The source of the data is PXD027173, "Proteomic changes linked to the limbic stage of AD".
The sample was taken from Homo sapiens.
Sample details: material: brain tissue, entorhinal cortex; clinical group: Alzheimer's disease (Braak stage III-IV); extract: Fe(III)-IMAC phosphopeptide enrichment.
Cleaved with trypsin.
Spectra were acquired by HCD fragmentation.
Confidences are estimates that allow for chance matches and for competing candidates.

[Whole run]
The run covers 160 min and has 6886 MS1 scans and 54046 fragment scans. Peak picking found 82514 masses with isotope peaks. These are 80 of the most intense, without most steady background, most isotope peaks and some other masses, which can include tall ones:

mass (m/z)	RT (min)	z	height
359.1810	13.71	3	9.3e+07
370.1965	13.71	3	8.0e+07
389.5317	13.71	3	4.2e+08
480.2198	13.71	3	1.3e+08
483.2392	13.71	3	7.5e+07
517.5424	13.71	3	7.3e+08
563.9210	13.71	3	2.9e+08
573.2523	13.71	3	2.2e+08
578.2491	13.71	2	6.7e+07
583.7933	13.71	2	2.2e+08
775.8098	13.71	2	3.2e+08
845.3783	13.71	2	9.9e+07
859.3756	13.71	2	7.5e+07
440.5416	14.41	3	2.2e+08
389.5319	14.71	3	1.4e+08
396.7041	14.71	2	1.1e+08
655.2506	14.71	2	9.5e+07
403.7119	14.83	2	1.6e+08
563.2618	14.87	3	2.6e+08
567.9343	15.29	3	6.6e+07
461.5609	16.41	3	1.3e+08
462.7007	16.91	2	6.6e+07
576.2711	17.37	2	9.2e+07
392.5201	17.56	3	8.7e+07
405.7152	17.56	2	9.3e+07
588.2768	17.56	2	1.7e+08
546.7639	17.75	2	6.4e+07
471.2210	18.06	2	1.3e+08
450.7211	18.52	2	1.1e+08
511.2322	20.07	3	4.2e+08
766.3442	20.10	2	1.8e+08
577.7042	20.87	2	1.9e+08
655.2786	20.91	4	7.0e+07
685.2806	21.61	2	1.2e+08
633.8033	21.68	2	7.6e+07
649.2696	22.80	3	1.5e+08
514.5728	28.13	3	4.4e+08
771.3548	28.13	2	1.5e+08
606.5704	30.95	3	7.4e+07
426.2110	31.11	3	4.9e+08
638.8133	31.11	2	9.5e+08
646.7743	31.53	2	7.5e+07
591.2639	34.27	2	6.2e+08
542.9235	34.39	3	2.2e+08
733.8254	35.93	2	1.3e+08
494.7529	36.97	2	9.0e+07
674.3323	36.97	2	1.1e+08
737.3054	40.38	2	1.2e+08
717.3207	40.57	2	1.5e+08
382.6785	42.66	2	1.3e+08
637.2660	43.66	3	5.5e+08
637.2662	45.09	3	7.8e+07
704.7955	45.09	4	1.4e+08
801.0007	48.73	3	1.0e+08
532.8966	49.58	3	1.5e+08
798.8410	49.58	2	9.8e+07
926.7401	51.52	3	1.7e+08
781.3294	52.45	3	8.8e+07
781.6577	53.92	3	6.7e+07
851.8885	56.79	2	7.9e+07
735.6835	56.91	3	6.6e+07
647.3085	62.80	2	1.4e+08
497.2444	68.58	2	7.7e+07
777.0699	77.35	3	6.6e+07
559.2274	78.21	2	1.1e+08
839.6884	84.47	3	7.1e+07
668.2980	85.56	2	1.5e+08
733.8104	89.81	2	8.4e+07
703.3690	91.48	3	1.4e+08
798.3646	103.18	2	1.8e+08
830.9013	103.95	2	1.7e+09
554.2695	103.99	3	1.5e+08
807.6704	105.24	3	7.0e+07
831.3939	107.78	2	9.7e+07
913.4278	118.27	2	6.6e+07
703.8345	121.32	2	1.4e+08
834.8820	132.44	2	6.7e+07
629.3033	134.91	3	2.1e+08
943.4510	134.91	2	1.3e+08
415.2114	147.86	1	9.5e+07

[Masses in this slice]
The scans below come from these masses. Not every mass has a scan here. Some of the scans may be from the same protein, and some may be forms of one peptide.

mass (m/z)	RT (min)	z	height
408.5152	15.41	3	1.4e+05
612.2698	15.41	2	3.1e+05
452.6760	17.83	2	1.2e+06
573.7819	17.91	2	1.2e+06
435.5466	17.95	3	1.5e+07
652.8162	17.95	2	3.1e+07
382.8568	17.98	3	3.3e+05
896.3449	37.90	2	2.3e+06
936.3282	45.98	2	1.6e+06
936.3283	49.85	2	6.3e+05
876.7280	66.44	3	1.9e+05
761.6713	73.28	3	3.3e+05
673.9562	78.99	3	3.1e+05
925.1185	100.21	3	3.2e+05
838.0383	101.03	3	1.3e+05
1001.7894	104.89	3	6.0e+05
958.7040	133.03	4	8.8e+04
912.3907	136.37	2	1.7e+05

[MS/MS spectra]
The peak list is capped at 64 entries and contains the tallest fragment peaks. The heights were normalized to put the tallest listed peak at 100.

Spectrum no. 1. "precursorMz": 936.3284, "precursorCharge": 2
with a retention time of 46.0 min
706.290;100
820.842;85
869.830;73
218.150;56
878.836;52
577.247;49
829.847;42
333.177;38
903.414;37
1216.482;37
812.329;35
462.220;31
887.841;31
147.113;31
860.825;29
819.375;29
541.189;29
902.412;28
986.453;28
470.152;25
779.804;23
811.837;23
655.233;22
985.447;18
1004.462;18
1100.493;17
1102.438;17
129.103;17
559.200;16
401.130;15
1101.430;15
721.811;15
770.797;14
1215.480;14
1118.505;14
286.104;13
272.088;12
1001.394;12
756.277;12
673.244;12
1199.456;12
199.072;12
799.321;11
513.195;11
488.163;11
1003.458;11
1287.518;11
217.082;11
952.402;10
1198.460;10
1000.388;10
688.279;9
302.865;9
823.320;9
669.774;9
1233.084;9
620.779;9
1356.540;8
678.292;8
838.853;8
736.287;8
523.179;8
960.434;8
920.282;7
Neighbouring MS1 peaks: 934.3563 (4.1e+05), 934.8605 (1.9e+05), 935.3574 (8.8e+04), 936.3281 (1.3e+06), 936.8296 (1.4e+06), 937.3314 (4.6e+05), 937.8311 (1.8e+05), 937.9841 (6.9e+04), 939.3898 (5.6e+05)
Fragment assignments:
706.290 y6
218.150 y2
577.247 y5
333.177 y3
462.220 y4
147.113 y1
819.375 y7
902.412 y8-H3PO4
1102.438 y9 isotope
129.103 y1-H2O
559.200 b6-H3PO4
401.130 b4-H3PO4
1101.430 y9
1215.480 y10
286.104 b3-H3PO4
1001.394 y8 isotope
673.244 b7-H3PO4
1199.456 y10-NH3 isotope
199.072 b2-H2O
488.163 b5-H3PO4
1003.458 y9-H3PO4
217.082 b2
1198.460 y10-NH3
1000.388 y8
688.279 y6-H2O
ID: ESS(ph)DSANTT(ph)IEDEDAK (50%) / ESSDS(ph)ANTT(ph)IEDEDAK (40%)

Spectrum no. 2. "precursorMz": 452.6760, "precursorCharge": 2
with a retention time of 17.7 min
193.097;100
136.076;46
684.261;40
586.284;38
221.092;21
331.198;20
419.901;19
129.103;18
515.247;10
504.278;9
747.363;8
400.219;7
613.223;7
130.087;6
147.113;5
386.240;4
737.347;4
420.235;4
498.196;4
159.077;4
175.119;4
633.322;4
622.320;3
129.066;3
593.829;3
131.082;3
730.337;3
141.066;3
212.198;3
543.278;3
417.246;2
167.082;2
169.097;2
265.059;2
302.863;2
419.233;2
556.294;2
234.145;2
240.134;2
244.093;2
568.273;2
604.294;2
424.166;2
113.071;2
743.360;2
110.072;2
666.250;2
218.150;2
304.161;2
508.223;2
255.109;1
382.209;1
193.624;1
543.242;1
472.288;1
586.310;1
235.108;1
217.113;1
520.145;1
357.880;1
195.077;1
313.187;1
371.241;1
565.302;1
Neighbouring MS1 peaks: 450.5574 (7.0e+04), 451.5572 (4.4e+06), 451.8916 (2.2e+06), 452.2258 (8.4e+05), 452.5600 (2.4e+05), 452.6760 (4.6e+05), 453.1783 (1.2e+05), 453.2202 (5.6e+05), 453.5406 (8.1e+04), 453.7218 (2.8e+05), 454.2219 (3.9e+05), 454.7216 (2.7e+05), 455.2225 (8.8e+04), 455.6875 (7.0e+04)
Fragment assignments:
193.097 a2
136.076 imm Y
684.261 y6
586.284 y6-H3PO4
221.092 b2
331.198 y3
129.103 y1-H2O
515.247 y5-H3PO4
400.219 y4-H3PO4
613.223 y5
130.087 y1-NH3
147.113 y1
498.196 y4
265.059 internal S(ph)P
234.145 y2
424.166 y7++
666.250 y6-H2O
235.108 internal YA
313.187 y3-H2O
ID: GYADS(ph)PSK (99%)
Likely co-fragmented peptide: GTNESLER (2+), giving b2 159.077, y1 175.119, y2 304.161, y3 417.246, y4 504.278, y5 633.322, y6 747.363

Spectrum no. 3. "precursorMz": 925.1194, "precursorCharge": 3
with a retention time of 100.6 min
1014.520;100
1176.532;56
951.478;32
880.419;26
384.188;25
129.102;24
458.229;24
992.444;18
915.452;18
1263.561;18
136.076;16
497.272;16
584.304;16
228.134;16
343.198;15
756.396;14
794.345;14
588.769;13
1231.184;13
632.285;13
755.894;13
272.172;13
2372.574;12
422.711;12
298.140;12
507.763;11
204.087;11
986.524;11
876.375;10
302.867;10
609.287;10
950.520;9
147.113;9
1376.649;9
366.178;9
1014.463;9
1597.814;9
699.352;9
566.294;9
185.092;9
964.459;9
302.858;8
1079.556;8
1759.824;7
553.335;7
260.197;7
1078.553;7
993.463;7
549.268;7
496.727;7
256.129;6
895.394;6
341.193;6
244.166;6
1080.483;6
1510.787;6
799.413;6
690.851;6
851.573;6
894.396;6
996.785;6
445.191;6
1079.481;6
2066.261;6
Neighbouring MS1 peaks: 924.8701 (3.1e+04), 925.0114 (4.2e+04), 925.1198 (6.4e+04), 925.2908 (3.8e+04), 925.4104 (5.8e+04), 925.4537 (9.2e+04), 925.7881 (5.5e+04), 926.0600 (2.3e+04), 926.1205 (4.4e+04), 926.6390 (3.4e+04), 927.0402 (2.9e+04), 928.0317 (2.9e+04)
Fragment assignments:
129.102 y1-H2O
756.396 y13++ isotope
755.894 y13++
147.113 y1
1376.649 b13
1597.814 y14
699.352 y12++
1510.787 y13
799.413 y14++
690.851 y12-NH3++
ID: SSLFAQIN(deam)QGESITHALKHVSDDM(ox)K (15%) / SSLFAQINQ(deam)GESITHALKHVSDDM(ox)K (5%) / SSLFAQ(deam)INQGESITHALKHVSDDM(ox)K (5%)

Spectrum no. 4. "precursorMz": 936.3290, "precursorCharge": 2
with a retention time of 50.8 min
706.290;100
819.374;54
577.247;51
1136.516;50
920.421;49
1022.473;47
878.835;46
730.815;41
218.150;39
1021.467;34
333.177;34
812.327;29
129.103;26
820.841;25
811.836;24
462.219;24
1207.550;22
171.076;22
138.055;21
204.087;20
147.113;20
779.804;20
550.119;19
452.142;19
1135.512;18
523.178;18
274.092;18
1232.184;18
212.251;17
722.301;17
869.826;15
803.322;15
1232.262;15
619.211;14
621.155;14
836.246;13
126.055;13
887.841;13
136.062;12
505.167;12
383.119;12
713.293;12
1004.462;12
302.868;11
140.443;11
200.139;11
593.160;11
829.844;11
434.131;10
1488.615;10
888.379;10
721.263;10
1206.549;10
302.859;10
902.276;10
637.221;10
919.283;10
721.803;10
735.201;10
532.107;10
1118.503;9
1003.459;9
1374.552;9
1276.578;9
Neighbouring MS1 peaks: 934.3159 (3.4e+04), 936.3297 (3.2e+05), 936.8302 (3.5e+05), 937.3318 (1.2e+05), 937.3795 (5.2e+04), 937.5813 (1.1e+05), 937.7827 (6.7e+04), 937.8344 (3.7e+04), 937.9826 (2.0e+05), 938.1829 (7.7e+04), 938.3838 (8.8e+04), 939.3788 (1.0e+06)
Fragment assignments:
706.290 y6
819.374 y7
577.247 y5
920.421 y8
218.150 y2
1021.467 y9
333.177 y3
129.103 y1-H2O
462.219 y4
147.113 y1
1135.512 y10
1004.462 y9-H2O isotope
200.139 y2-H2O
1206.549 y11
1003.459 y9-H2O
ID: ES(ph)SDS(ph)ANTTIEDEDAK (35%) / ES(ph)S(ph)DSANTTIEDEDAK (30%) / ESS(ph)DS(ph)ANTTIEDEDAK (30%)

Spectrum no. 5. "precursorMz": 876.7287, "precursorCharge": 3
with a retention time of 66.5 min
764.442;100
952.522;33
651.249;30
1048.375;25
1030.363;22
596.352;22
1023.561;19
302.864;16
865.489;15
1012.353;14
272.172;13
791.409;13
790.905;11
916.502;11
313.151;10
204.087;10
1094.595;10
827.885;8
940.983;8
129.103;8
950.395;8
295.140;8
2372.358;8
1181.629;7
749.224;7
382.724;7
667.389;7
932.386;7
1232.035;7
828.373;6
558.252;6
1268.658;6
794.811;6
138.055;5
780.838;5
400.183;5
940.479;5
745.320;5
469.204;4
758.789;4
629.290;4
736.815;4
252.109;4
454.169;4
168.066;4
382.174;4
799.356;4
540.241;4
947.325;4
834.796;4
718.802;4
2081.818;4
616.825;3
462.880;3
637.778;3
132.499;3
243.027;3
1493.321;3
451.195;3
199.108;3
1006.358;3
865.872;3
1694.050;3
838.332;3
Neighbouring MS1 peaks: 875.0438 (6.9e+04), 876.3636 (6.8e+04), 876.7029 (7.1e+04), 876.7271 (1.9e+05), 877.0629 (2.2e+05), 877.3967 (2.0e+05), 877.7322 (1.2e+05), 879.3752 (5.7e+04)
Fragment assignments:
764.442 y7
952.522 y9
651.249 b6-H3PO4
1048.375 b9
1030.363 b9-H2O
596.352 y5
1023.561 y10
865.489 y8
272.172 y2
791.409 y16++ isotope
790.905 y16++
313.151 internal PSQ
1094.595 y11
940.983 y19++ isotope
950.395 b9-H3PO4
295.140 internal PSQ-H2O
1181.629 y12
749.224 b6
382.724 y7++
667.389 y6
558.252 internal PSQSSA
1268.658 y13
400.183 internal PSQS
940.479 y19++
758.789 b14-H2O++
252.109 b2
454.169 b4
947.325 b8
718.802 b14-H3PO4++
199.108 internal PT
ID: NHDSS(ph)QPTTPSQSSAASTPAPNLPR (90%) / NHDS(ph)SQPTTPSQSSAASTPAPNLPR (10%)

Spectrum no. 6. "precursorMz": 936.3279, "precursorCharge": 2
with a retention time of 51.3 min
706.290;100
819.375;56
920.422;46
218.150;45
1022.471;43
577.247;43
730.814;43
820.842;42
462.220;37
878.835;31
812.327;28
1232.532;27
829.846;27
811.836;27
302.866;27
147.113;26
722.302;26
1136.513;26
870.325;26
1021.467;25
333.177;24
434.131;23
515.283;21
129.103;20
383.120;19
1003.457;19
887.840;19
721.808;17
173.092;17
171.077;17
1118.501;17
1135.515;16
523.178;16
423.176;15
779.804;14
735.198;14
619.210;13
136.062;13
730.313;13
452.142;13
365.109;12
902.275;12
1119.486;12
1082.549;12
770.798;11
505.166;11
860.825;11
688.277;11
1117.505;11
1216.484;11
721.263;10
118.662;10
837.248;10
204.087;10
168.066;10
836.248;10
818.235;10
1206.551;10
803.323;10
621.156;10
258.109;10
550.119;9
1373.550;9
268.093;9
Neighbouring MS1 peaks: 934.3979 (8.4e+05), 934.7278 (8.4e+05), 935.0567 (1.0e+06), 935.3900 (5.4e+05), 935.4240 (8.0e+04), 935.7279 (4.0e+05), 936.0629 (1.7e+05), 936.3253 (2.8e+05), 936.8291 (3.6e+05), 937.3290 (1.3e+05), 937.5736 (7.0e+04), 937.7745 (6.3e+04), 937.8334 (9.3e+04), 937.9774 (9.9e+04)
Fragment assignments:
706.290 y6
819.375 y7
920.422 y8
218.150 y2
577.247 y5
462.220 y4
147.113 y1
1021.467 y9
333.177 y3
129.103 y1-H2O
1003.457 y9-H2O
1135.515 y10
688.277 y6-H2O
1117.505 y10-H2O
1206.551 y11
1373.550 y12
ID: ES(ph)SDS(ph)ANTTIEDEDAK (55%) / ESS(ph)DS(ph)ANTTIEDEDAK (35%) / ES(ph)S(ph)DSANTTIEDEDAK (10%)

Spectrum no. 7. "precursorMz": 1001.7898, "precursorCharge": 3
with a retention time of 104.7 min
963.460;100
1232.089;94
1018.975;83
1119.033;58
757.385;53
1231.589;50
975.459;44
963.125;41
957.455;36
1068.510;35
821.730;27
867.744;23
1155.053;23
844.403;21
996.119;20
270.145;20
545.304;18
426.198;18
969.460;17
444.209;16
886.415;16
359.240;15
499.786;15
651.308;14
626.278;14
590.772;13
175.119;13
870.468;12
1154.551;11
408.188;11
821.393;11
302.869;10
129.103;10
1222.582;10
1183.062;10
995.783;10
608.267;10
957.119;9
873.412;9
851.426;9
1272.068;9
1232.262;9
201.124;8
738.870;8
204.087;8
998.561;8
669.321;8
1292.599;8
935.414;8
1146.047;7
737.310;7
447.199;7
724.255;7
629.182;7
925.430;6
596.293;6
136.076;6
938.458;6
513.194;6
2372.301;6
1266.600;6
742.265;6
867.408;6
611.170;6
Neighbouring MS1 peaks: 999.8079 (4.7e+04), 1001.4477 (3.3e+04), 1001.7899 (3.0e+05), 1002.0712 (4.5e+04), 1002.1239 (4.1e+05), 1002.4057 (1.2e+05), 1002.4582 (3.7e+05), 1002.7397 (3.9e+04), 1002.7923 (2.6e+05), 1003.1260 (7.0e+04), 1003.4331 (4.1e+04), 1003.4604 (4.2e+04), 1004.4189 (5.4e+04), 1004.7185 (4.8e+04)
Fragment assignments:
1232.089 y24++ isotope
1018.975 y19++
1119.033 y21++
757.385 y7
1231.589 y24++
975.459 y18++
1068.510 y20++
1155.053 y22++ isotope
996.119 prec-NH3+++
270.145 b3-H2O
545.304 y5
444.209 b5-H3PO4
359.240 y3
499.786 y9++
175.119 y1
870.468 y8
1154.551 y22++
1222.582 y24-H2O++
1183.062 y23++
995.783 prec-H2O+++
201.124 b2
738.870 y13++
998.561 y9
669.321 b8-H3PO4
1146.047 y22-NH3++
136.076 imm Y
ID: LSSSS(ph)PGATVSPSSSDAEYDKLPDADLAR (50%) / LSS(ph)SSPGATVSPSSSDAEYDKLPDADLAR (30%) / LSSS(ph)SPGATVSPSSSDAEYDKLPDADLAR (15%)

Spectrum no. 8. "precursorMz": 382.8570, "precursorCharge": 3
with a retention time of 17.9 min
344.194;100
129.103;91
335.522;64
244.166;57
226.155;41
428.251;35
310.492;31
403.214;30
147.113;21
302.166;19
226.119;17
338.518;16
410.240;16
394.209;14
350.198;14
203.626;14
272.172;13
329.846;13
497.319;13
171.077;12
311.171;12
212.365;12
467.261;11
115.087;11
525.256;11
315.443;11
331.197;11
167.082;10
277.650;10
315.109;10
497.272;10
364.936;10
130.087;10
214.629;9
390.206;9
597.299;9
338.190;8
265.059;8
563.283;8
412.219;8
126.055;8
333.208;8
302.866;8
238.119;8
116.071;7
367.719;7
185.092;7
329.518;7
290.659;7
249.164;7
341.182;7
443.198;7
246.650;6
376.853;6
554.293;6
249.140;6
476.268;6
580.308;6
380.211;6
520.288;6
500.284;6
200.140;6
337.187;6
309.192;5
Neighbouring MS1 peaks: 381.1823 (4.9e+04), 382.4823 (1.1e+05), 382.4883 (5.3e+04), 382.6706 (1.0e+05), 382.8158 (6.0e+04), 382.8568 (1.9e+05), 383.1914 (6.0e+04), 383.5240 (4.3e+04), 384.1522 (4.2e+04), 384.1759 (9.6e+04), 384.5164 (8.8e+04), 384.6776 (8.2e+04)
Fragment assignments:
129.103 y1-H2O
244.166 y2
226.155 b2
428.251 y4
403.214 b8-H3PO4++
147.113 y1
410.240 y4-H2O
350.198 prec-H3PO4+++
311.171 b6-H3PO4++
525.256 y9++
331.197 y3
497.272 y5-H3PO4
130.087 y1-NH3
214.629 y4++
412.219 y8-H3PO4++
443.198 b8-H2O++
376.853 prec-H2O+++
249.140 y5-H3PO4++
476.268 y9-H3PO4++
ID: PKPQTS(ph)PSPK (90%) / PKPQT(ph)SPSPK (10%)

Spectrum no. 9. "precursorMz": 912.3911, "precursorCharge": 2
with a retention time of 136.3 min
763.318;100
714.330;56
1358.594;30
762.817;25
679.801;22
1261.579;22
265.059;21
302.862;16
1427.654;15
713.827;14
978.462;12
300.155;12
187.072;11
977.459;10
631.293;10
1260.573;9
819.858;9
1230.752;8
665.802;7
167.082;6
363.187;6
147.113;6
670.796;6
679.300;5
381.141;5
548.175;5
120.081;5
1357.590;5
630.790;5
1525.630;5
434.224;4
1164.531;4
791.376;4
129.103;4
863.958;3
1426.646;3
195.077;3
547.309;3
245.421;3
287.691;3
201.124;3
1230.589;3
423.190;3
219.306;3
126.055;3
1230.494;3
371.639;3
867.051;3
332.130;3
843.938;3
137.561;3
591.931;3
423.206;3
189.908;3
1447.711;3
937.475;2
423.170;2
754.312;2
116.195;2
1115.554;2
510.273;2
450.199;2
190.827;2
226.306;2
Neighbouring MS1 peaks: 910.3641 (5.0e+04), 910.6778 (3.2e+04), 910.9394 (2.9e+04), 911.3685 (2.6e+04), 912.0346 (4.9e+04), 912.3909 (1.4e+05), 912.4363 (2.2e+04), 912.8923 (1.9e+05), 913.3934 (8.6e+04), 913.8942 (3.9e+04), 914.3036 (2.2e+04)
Fragment assignments:
762.817 y13++
713.827 y13-H3PO4++
978.462 y8 isotope
300.155 b3
187.072 b2
977.459 y8
1260.573 y11
363.187 y3
147.113 y1
548.175 internal PS(ph)PGE
630.790 y11++
434.224 y4
791.376 y7
129.103 y1-H2O
1426.646 y13-H3PO4
547.309 y5
ID: DALPS(ph)PGEWEDLASEK (99%)

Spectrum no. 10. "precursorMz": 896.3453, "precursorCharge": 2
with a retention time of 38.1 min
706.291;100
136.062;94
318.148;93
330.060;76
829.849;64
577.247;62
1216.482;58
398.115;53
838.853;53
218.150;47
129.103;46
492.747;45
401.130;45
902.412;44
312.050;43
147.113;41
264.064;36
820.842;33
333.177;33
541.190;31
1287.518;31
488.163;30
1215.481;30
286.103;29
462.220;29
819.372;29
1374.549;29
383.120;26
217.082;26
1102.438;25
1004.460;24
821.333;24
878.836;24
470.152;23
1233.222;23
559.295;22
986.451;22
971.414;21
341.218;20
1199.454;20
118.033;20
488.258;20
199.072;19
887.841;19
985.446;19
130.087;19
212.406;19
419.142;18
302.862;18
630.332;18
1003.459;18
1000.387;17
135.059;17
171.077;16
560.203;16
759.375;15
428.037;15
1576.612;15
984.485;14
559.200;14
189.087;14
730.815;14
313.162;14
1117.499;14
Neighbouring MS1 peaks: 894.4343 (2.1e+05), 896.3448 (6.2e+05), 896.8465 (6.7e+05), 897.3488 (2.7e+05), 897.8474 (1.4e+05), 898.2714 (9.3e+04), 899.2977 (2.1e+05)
Fragment assignments:
706.291 y6
577.247 y5
218.150 y2
129.103 y1-H2O
401.130 b4-H2O
902.412 y8-H3PO4
147.113 y1
333.177 y3
488.163 b5-H2O
1215.481 y10
286.103 b3-H2O
462.220 y4
819.372 y7
217.082 b2
199.072 b2-H2O
130.087 y1-NH3
419.142 b4
1003.459 y9-H3PO4
1000.387 y8
559.200 b6-H2O
189.087 a2
1117.499 y10-H3PO4
ID: ESSDSANTT(ph)IEDEDAK (98%)

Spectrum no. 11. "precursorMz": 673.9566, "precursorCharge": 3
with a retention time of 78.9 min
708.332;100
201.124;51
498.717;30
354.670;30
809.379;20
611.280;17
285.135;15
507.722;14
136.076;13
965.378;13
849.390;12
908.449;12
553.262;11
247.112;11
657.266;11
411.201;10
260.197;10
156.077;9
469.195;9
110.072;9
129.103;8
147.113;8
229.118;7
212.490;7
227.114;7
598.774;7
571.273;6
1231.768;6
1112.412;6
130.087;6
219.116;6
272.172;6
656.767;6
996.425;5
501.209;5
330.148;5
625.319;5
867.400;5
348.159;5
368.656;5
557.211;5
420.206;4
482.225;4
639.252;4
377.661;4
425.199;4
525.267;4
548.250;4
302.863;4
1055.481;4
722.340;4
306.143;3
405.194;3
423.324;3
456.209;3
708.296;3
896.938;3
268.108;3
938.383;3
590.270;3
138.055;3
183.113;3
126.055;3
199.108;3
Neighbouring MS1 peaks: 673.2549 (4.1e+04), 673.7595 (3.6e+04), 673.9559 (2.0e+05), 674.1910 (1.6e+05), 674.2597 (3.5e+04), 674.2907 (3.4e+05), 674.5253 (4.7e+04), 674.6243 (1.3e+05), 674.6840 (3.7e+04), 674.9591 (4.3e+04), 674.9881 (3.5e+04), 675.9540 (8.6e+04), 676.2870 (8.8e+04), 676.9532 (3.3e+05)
Fragment assignments:
708.332 y7
201.124 internal VT
354.670 y7++
809.379 y8
611.280 y6
285.135 b2
507.722 b9-H3PO4++
965.378 b8
908.449 y9
553.262 internal PPSAEA
247.112 internal M(ox)V
657.266 b6-H3PO4
156.077 y1
110.072 imm H
227.114 y2
1112.412 b9
219.116 internal M(ox)V-CO
656.767 b11++
501.209 b4
330.148 internal M(ox)VT-H2O
867.400 b8-H3PO4
348.159 internal M(ox)VT
482.225 internal PPSAE
377.661 b7-H3PO4++
1055.481 y10
306.143 y6++
405.194 y8++
456.209 internal PSAEA
183.113 internal VT-H2O
199.108 internal TP
ID: FHDTSS(ph)PLM(ox)VTPPSAEAH (75%) / FHDTS(ph)SPLM(ox)VTPPSAEAH (25%)

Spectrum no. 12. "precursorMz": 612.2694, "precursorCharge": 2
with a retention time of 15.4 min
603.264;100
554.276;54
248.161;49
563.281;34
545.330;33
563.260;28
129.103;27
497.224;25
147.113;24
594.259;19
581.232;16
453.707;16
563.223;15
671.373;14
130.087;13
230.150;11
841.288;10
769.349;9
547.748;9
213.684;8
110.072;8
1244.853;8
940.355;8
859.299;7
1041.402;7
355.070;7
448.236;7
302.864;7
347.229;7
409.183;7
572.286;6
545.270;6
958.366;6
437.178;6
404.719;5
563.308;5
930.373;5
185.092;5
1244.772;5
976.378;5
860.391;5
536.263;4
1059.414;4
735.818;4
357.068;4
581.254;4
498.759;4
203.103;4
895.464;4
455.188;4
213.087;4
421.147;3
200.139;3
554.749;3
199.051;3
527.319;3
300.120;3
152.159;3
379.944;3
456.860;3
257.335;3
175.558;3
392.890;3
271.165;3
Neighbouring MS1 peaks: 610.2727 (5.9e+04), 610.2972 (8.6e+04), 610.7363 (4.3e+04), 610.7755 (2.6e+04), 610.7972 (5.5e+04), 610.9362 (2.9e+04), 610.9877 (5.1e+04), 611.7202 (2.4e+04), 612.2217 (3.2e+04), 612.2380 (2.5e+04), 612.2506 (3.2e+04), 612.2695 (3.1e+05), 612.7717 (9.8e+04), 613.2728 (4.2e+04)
Fragment assignments:
603.264 prec-H2O++
248.161 y2
563.281 prec-H3PO4++
545.330 y5
129.103 y1-H2O
497.224 y9++
147.113 y1
581.232 b6-H3PO4
453.707 y8++
671.373 y7-H3PO4
130.087 y1-NH3
230.150 y2-H2O
769.349 y7
547.748 y10++
110.072 imm H
859.299 b8-H2O
448.236 y9-H3PO4++
347.229 y3
958.366 b9-H2O
437.178 b4-H2O
404.719 y8-H3PO4++
976.378 b9
1059.414 b10-H2O
498.759 y10-H3PO4++
203.103 a2
895.464 y9-H3PO4
455.188 b4
213.087 b2-H2O
527.319 y5-H2O
300.120 b3-H2O
ID: ETSHGS(ph)PTVTK (99%)

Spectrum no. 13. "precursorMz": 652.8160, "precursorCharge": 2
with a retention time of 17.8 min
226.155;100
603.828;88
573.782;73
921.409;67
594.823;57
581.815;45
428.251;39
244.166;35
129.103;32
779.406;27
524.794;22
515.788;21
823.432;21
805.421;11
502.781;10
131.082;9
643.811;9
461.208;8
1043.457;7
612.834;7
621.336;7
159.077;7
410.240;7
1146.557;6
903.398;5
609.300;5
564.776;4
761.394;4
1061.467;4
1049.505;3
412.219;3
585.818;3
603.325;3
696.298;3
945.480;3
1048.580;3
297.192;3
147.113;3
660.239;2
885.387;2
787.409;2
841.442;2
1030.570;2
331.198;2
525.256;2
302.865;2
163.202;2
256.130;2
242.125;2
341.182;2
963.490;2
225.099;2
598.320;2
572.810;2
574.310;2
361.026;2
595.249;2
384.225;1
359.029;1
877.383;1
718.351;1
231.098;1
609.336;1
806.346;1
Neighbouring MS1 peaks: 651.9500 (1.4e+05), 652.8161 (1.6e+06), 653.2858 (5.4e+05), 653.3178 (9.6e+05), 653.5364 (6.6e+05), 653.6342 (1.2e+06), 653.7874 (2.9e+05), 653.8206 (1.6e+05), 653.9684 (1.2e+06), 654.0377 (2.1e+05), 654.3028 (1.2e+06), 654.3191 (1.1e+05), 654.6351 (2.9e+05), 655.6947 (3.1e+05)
Relative to scan 8, this peptide measures about 158.07 Da heavier. Recurring here: scan 8's y1, y2, y3, y4 and y9++. Shifted by that mass: scan 8's b2 to 384.225 (b4 here).
Fragment assignments:
226.155 y2-H2O
603.828 prec-H3PO4++
573.782 y10++
921.409 y8
428.251 y4
244.166 y2
129.103 y1-H2O
779.406 b8-H3PO4
524.794 y10-H3PO4++
823.432 y8-H3PO4
131.082 a2
643.811 prec-H2O++
461.208 y8++
1043.457 b10-H2O
159.077 b2
410.240 y4-H2O
1146.557 y10
903.398 y8-H2O
609.300 y11++
564.776 y10-H2O++
1061.467 b10
1049.505 y9
412.219 y8-H3PO4++
696.298 y6
1048.580 y10-H3PO4
297.192 internal APK
147.113 y1
331.198 y3
525.256 y9++
256.130 b3
963.490 b10-H3PO4
598.320 y6-H3PO4
595.249 y5
384.225 b4
877.383 b8
609.336 b6
806.346 y7-H2O
ID: SAPKPQTS(ph)PSPK (98%)

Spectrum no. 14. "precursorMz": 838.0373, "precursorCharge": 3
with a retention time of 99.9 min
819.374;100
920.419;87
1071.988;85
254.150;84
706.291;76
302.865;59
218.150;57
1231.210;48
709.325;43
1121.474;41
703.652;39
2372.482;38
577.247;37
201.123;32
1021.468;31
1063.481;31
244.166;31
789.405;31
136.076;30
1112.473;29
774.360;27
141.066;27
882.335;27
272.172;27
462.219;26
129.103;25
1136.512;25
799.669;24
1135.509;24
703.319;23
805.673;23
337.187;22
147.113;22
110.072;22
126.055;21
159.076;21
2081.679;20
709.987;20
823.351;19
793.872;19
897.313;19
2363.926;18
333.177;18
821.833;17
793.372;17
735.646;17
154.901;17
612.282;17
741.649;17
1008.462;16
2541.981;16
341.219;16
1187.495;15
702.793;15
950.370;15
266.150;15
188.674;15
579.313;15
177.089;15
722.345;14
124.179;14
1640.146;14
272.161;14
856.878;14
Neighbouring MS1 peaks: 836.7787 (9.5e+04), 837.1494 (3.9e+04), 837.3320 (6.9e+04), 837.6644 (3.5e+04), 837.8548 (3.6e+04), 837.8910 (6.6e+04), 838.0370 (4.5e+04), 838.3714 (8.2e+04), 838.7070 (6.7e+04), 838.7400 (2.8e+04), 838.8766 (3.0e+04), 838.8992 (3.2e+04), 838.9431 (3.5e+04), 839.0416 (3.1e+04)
Fragment assignments:
819.374 y7
920.419 y8
1071.988 y21-H3PO4++
254.150 b3-H2O
706.291 y6
218.150 y2
577.247 y5
201.123 y2-NH3
1021.468 y9
244.166 a3
1112.473 y21-NH3++
141.066 b2-H2O
462.219 y4
129.103 y1-H2O
1136.512 y10 isotope
1135.509 y10
337.187 internal PPAA
147.113 y1
159.076 b2
333.177 y3
266.150 internal PPA
579.313 internal PPAALE
272.161 b3
ID: GTLPPAALESSDS(ph)ANTTIEDEDAK (45%) / GTLPPAALES(ph)SDSANTTIEDEDAK (30%) / GTLPPAALESS(ph)DSANTTIEDEDAK (25%)

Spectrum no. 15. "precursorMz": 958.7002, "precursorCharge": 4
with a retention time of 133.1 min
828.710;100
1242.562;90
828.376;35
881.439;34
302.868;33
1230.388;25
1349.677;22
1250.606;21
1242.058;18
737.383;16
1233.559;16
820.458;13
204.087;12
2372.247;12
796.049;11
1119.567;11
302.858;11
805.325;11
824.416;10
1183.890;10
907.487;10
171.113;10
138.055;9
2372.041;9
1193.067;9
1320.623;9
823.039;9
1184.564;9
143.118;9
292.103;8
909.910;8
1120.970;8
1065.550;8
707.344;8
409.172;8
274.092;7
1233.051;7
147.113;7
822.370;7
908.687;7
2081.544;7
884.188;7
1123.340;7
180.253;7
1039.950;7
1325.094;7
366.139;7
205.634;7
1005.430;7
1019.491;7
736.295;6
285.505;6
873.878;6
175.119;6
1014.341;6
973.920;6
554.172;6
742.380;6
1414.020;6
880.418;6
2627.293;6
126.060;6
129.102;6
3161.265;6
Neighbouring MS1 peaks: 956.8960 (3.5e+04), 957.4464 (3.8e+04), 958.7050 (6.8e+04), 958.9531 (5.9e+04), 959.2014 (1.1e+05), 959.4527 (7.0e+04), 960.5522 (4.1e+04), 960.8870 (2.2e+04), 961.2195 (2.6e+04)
Fragment assignments:
828.710 y25+++ isotope
828.376 y25+++
881.439 y9
1349.677 b13
1250.606 b12
1242.058 y25++
737.383 y7
1233.559 y25-H2O++ isotope
820.458 b8
1119.567 b11
824.416 y8
907.487 b9
171.113 b2
1193.067 y25-H3PO4++
143.118 a2
1233.051 y25-H2O++
147.113 y1
129.102 y1-H2O
ID: GIDPPQVLSPDMVPPSERGT(ph)PGPDSSGSLGSGEFTGVK (30%) / GIDPPQVLSPDMVPPSERGTPGPDS(ph)SGSLGSGEFTGVK (15%) / GIDPPQVLSPDMVPPS(ph)ERGTPGPDSSGSLGSGEFTGVK (15%) / GIDPPQVLSPDMVPPSERGTPGPDSSGS(ph)LGSGEFTGVK (15%)

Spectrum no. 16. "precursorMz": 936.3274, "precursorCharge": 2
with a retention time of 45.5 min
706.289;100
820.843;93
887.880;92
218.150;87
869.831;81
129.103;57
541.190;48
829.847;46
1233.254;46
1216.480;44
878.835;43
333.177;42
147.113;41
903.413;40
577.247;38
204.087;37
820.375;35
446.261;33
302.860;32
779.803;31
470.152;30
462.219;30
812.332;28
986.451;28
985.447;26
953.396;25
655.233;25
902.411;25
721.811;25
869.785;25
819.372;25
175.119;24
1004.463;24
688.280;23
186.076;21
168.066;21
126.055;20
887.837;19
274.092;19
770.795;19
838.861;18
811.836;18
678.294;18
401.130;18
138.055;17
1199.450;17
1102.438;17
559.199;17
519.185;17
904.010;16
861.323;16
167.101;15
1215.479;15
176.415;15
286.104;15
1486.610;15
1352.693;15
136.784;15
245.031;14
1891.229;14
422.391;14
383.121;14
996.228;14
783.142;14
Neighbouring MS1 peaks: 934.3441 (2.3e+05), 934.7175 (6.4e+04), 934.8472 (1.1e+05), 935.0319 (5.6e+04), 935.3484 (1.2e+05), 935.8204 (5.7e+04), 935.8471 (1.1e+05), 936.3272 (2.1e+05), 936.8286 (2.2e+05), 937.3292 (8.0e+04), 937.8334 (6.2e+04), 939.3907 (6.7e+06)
Fragment assignments:
706.289 y6
218.150 y2
129.103 y1-H2O
333.177 y3
147.113 y1
577.247 y5
462.219 y4
902.411 y8-H3PO4
819.372 y7
688.280 y6-H2O
401.130 b4-H3PO4
559.199 b6-H3PO4
1215.479 y10
286.104 b3-H3PO4
ID: ESS(ph)DSANTT(ph)IEDEDAK (25%) / ESSDS(ph)ANTT(ph)IEDEDAK (25%) / ES(ph)SDSANTT(ph)IEDEDAK (25%) / ESS(ph)DSANT(ph)TIEDEDAK (5%)

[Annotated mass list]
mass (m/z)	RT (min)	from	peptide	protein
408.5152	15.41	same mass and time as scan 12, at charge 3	ETSHGS(ph)PTVTK	NCOA7 (or a close relative)
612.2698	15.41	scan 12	ETSHGS(ph)PTVTK	NCOA7 (or a close relative)
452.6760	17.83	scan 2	GYADS(ph)PSK	CAP1
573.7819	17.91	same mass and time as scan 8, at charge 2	PKPQTS(ph)PSPK (site uncertain)	CAP1
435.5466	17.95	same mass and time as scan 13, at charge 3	SAPKPQTS(ph)PSPK	CAP1
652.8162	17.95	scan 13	SAPKPQTS(ph)PSPK	CAP1
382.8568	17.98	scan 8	PKPQTS(ph)PSPK (site uncertain)	CAP1
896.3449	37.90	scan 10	ESSDSANTT(ph)IEDEDAK	CAMK2B
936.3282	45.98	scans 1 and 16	ESS(ph)DSANTT(ph)IEDEDAK (site uncertain)	CAMK2B
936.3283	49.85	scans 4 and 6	ES(ph)SDS(ph)ANTTIEDEDAK (site uncertain)	CAMK2B
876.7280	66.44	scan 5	NHDSS(ph)QPTTPSQSSAASTPAPNLPR (site uncertain)	MVB12B
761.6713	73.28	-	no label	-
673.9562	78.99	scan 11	FHDTSS(ph)PLM(ox)VTPPSAEAH (site uncertain)	EPS15L1
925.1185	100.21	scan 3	SSLFAQIN(deam)QGESITHALKHVSDDM(ox)K (only a guess)	CAP1, if the peptide is right
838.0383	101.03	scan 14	GTLPPAALESSDS(ph)ANTTIEDEDAK (site uncertain)	a variant or close relative of CAMK2B
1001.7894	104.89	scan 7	LSSSS(ph)PGATVSPSSSDAEYDKLPDADLAR (site uncertain)	NCOA7 (or a close relative)
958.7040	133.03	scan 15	GIDPPQVLSPDMVPPSERGT(ph)PGPDSSGSLGSGEFTGVK (only a guess)	EPS15L1, if the peptide is right
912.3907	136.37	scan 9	DALPS(ph)PGEWEDLASEK	NCOA7

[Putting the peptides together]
- Scans 1, 4, 6, 10, 14 and 16: 2 peptides of Calcium/calmodulin-dependent protein kinase type II subunit beta (CAMK2B, Q13554) or of its close relatives.
- Scans 2, 8 and 13: 3 peptides of Adenylyl cyclase-associated protein 1 (CAP1, Q01518). These scans cover residues 30-37 and 301-312 of its 475 residues. Scan 3 may belong here too.
- Scans 7, 9 and 12: 3 peptides of Isoform 2 of Nuclear receptor coactivator 7 (NCOA7, Q8NI08-2). These scans cover residues 169-197, 291-306 and 368-378 of its 931 residues. 2 of the peptides could also come from a close relative.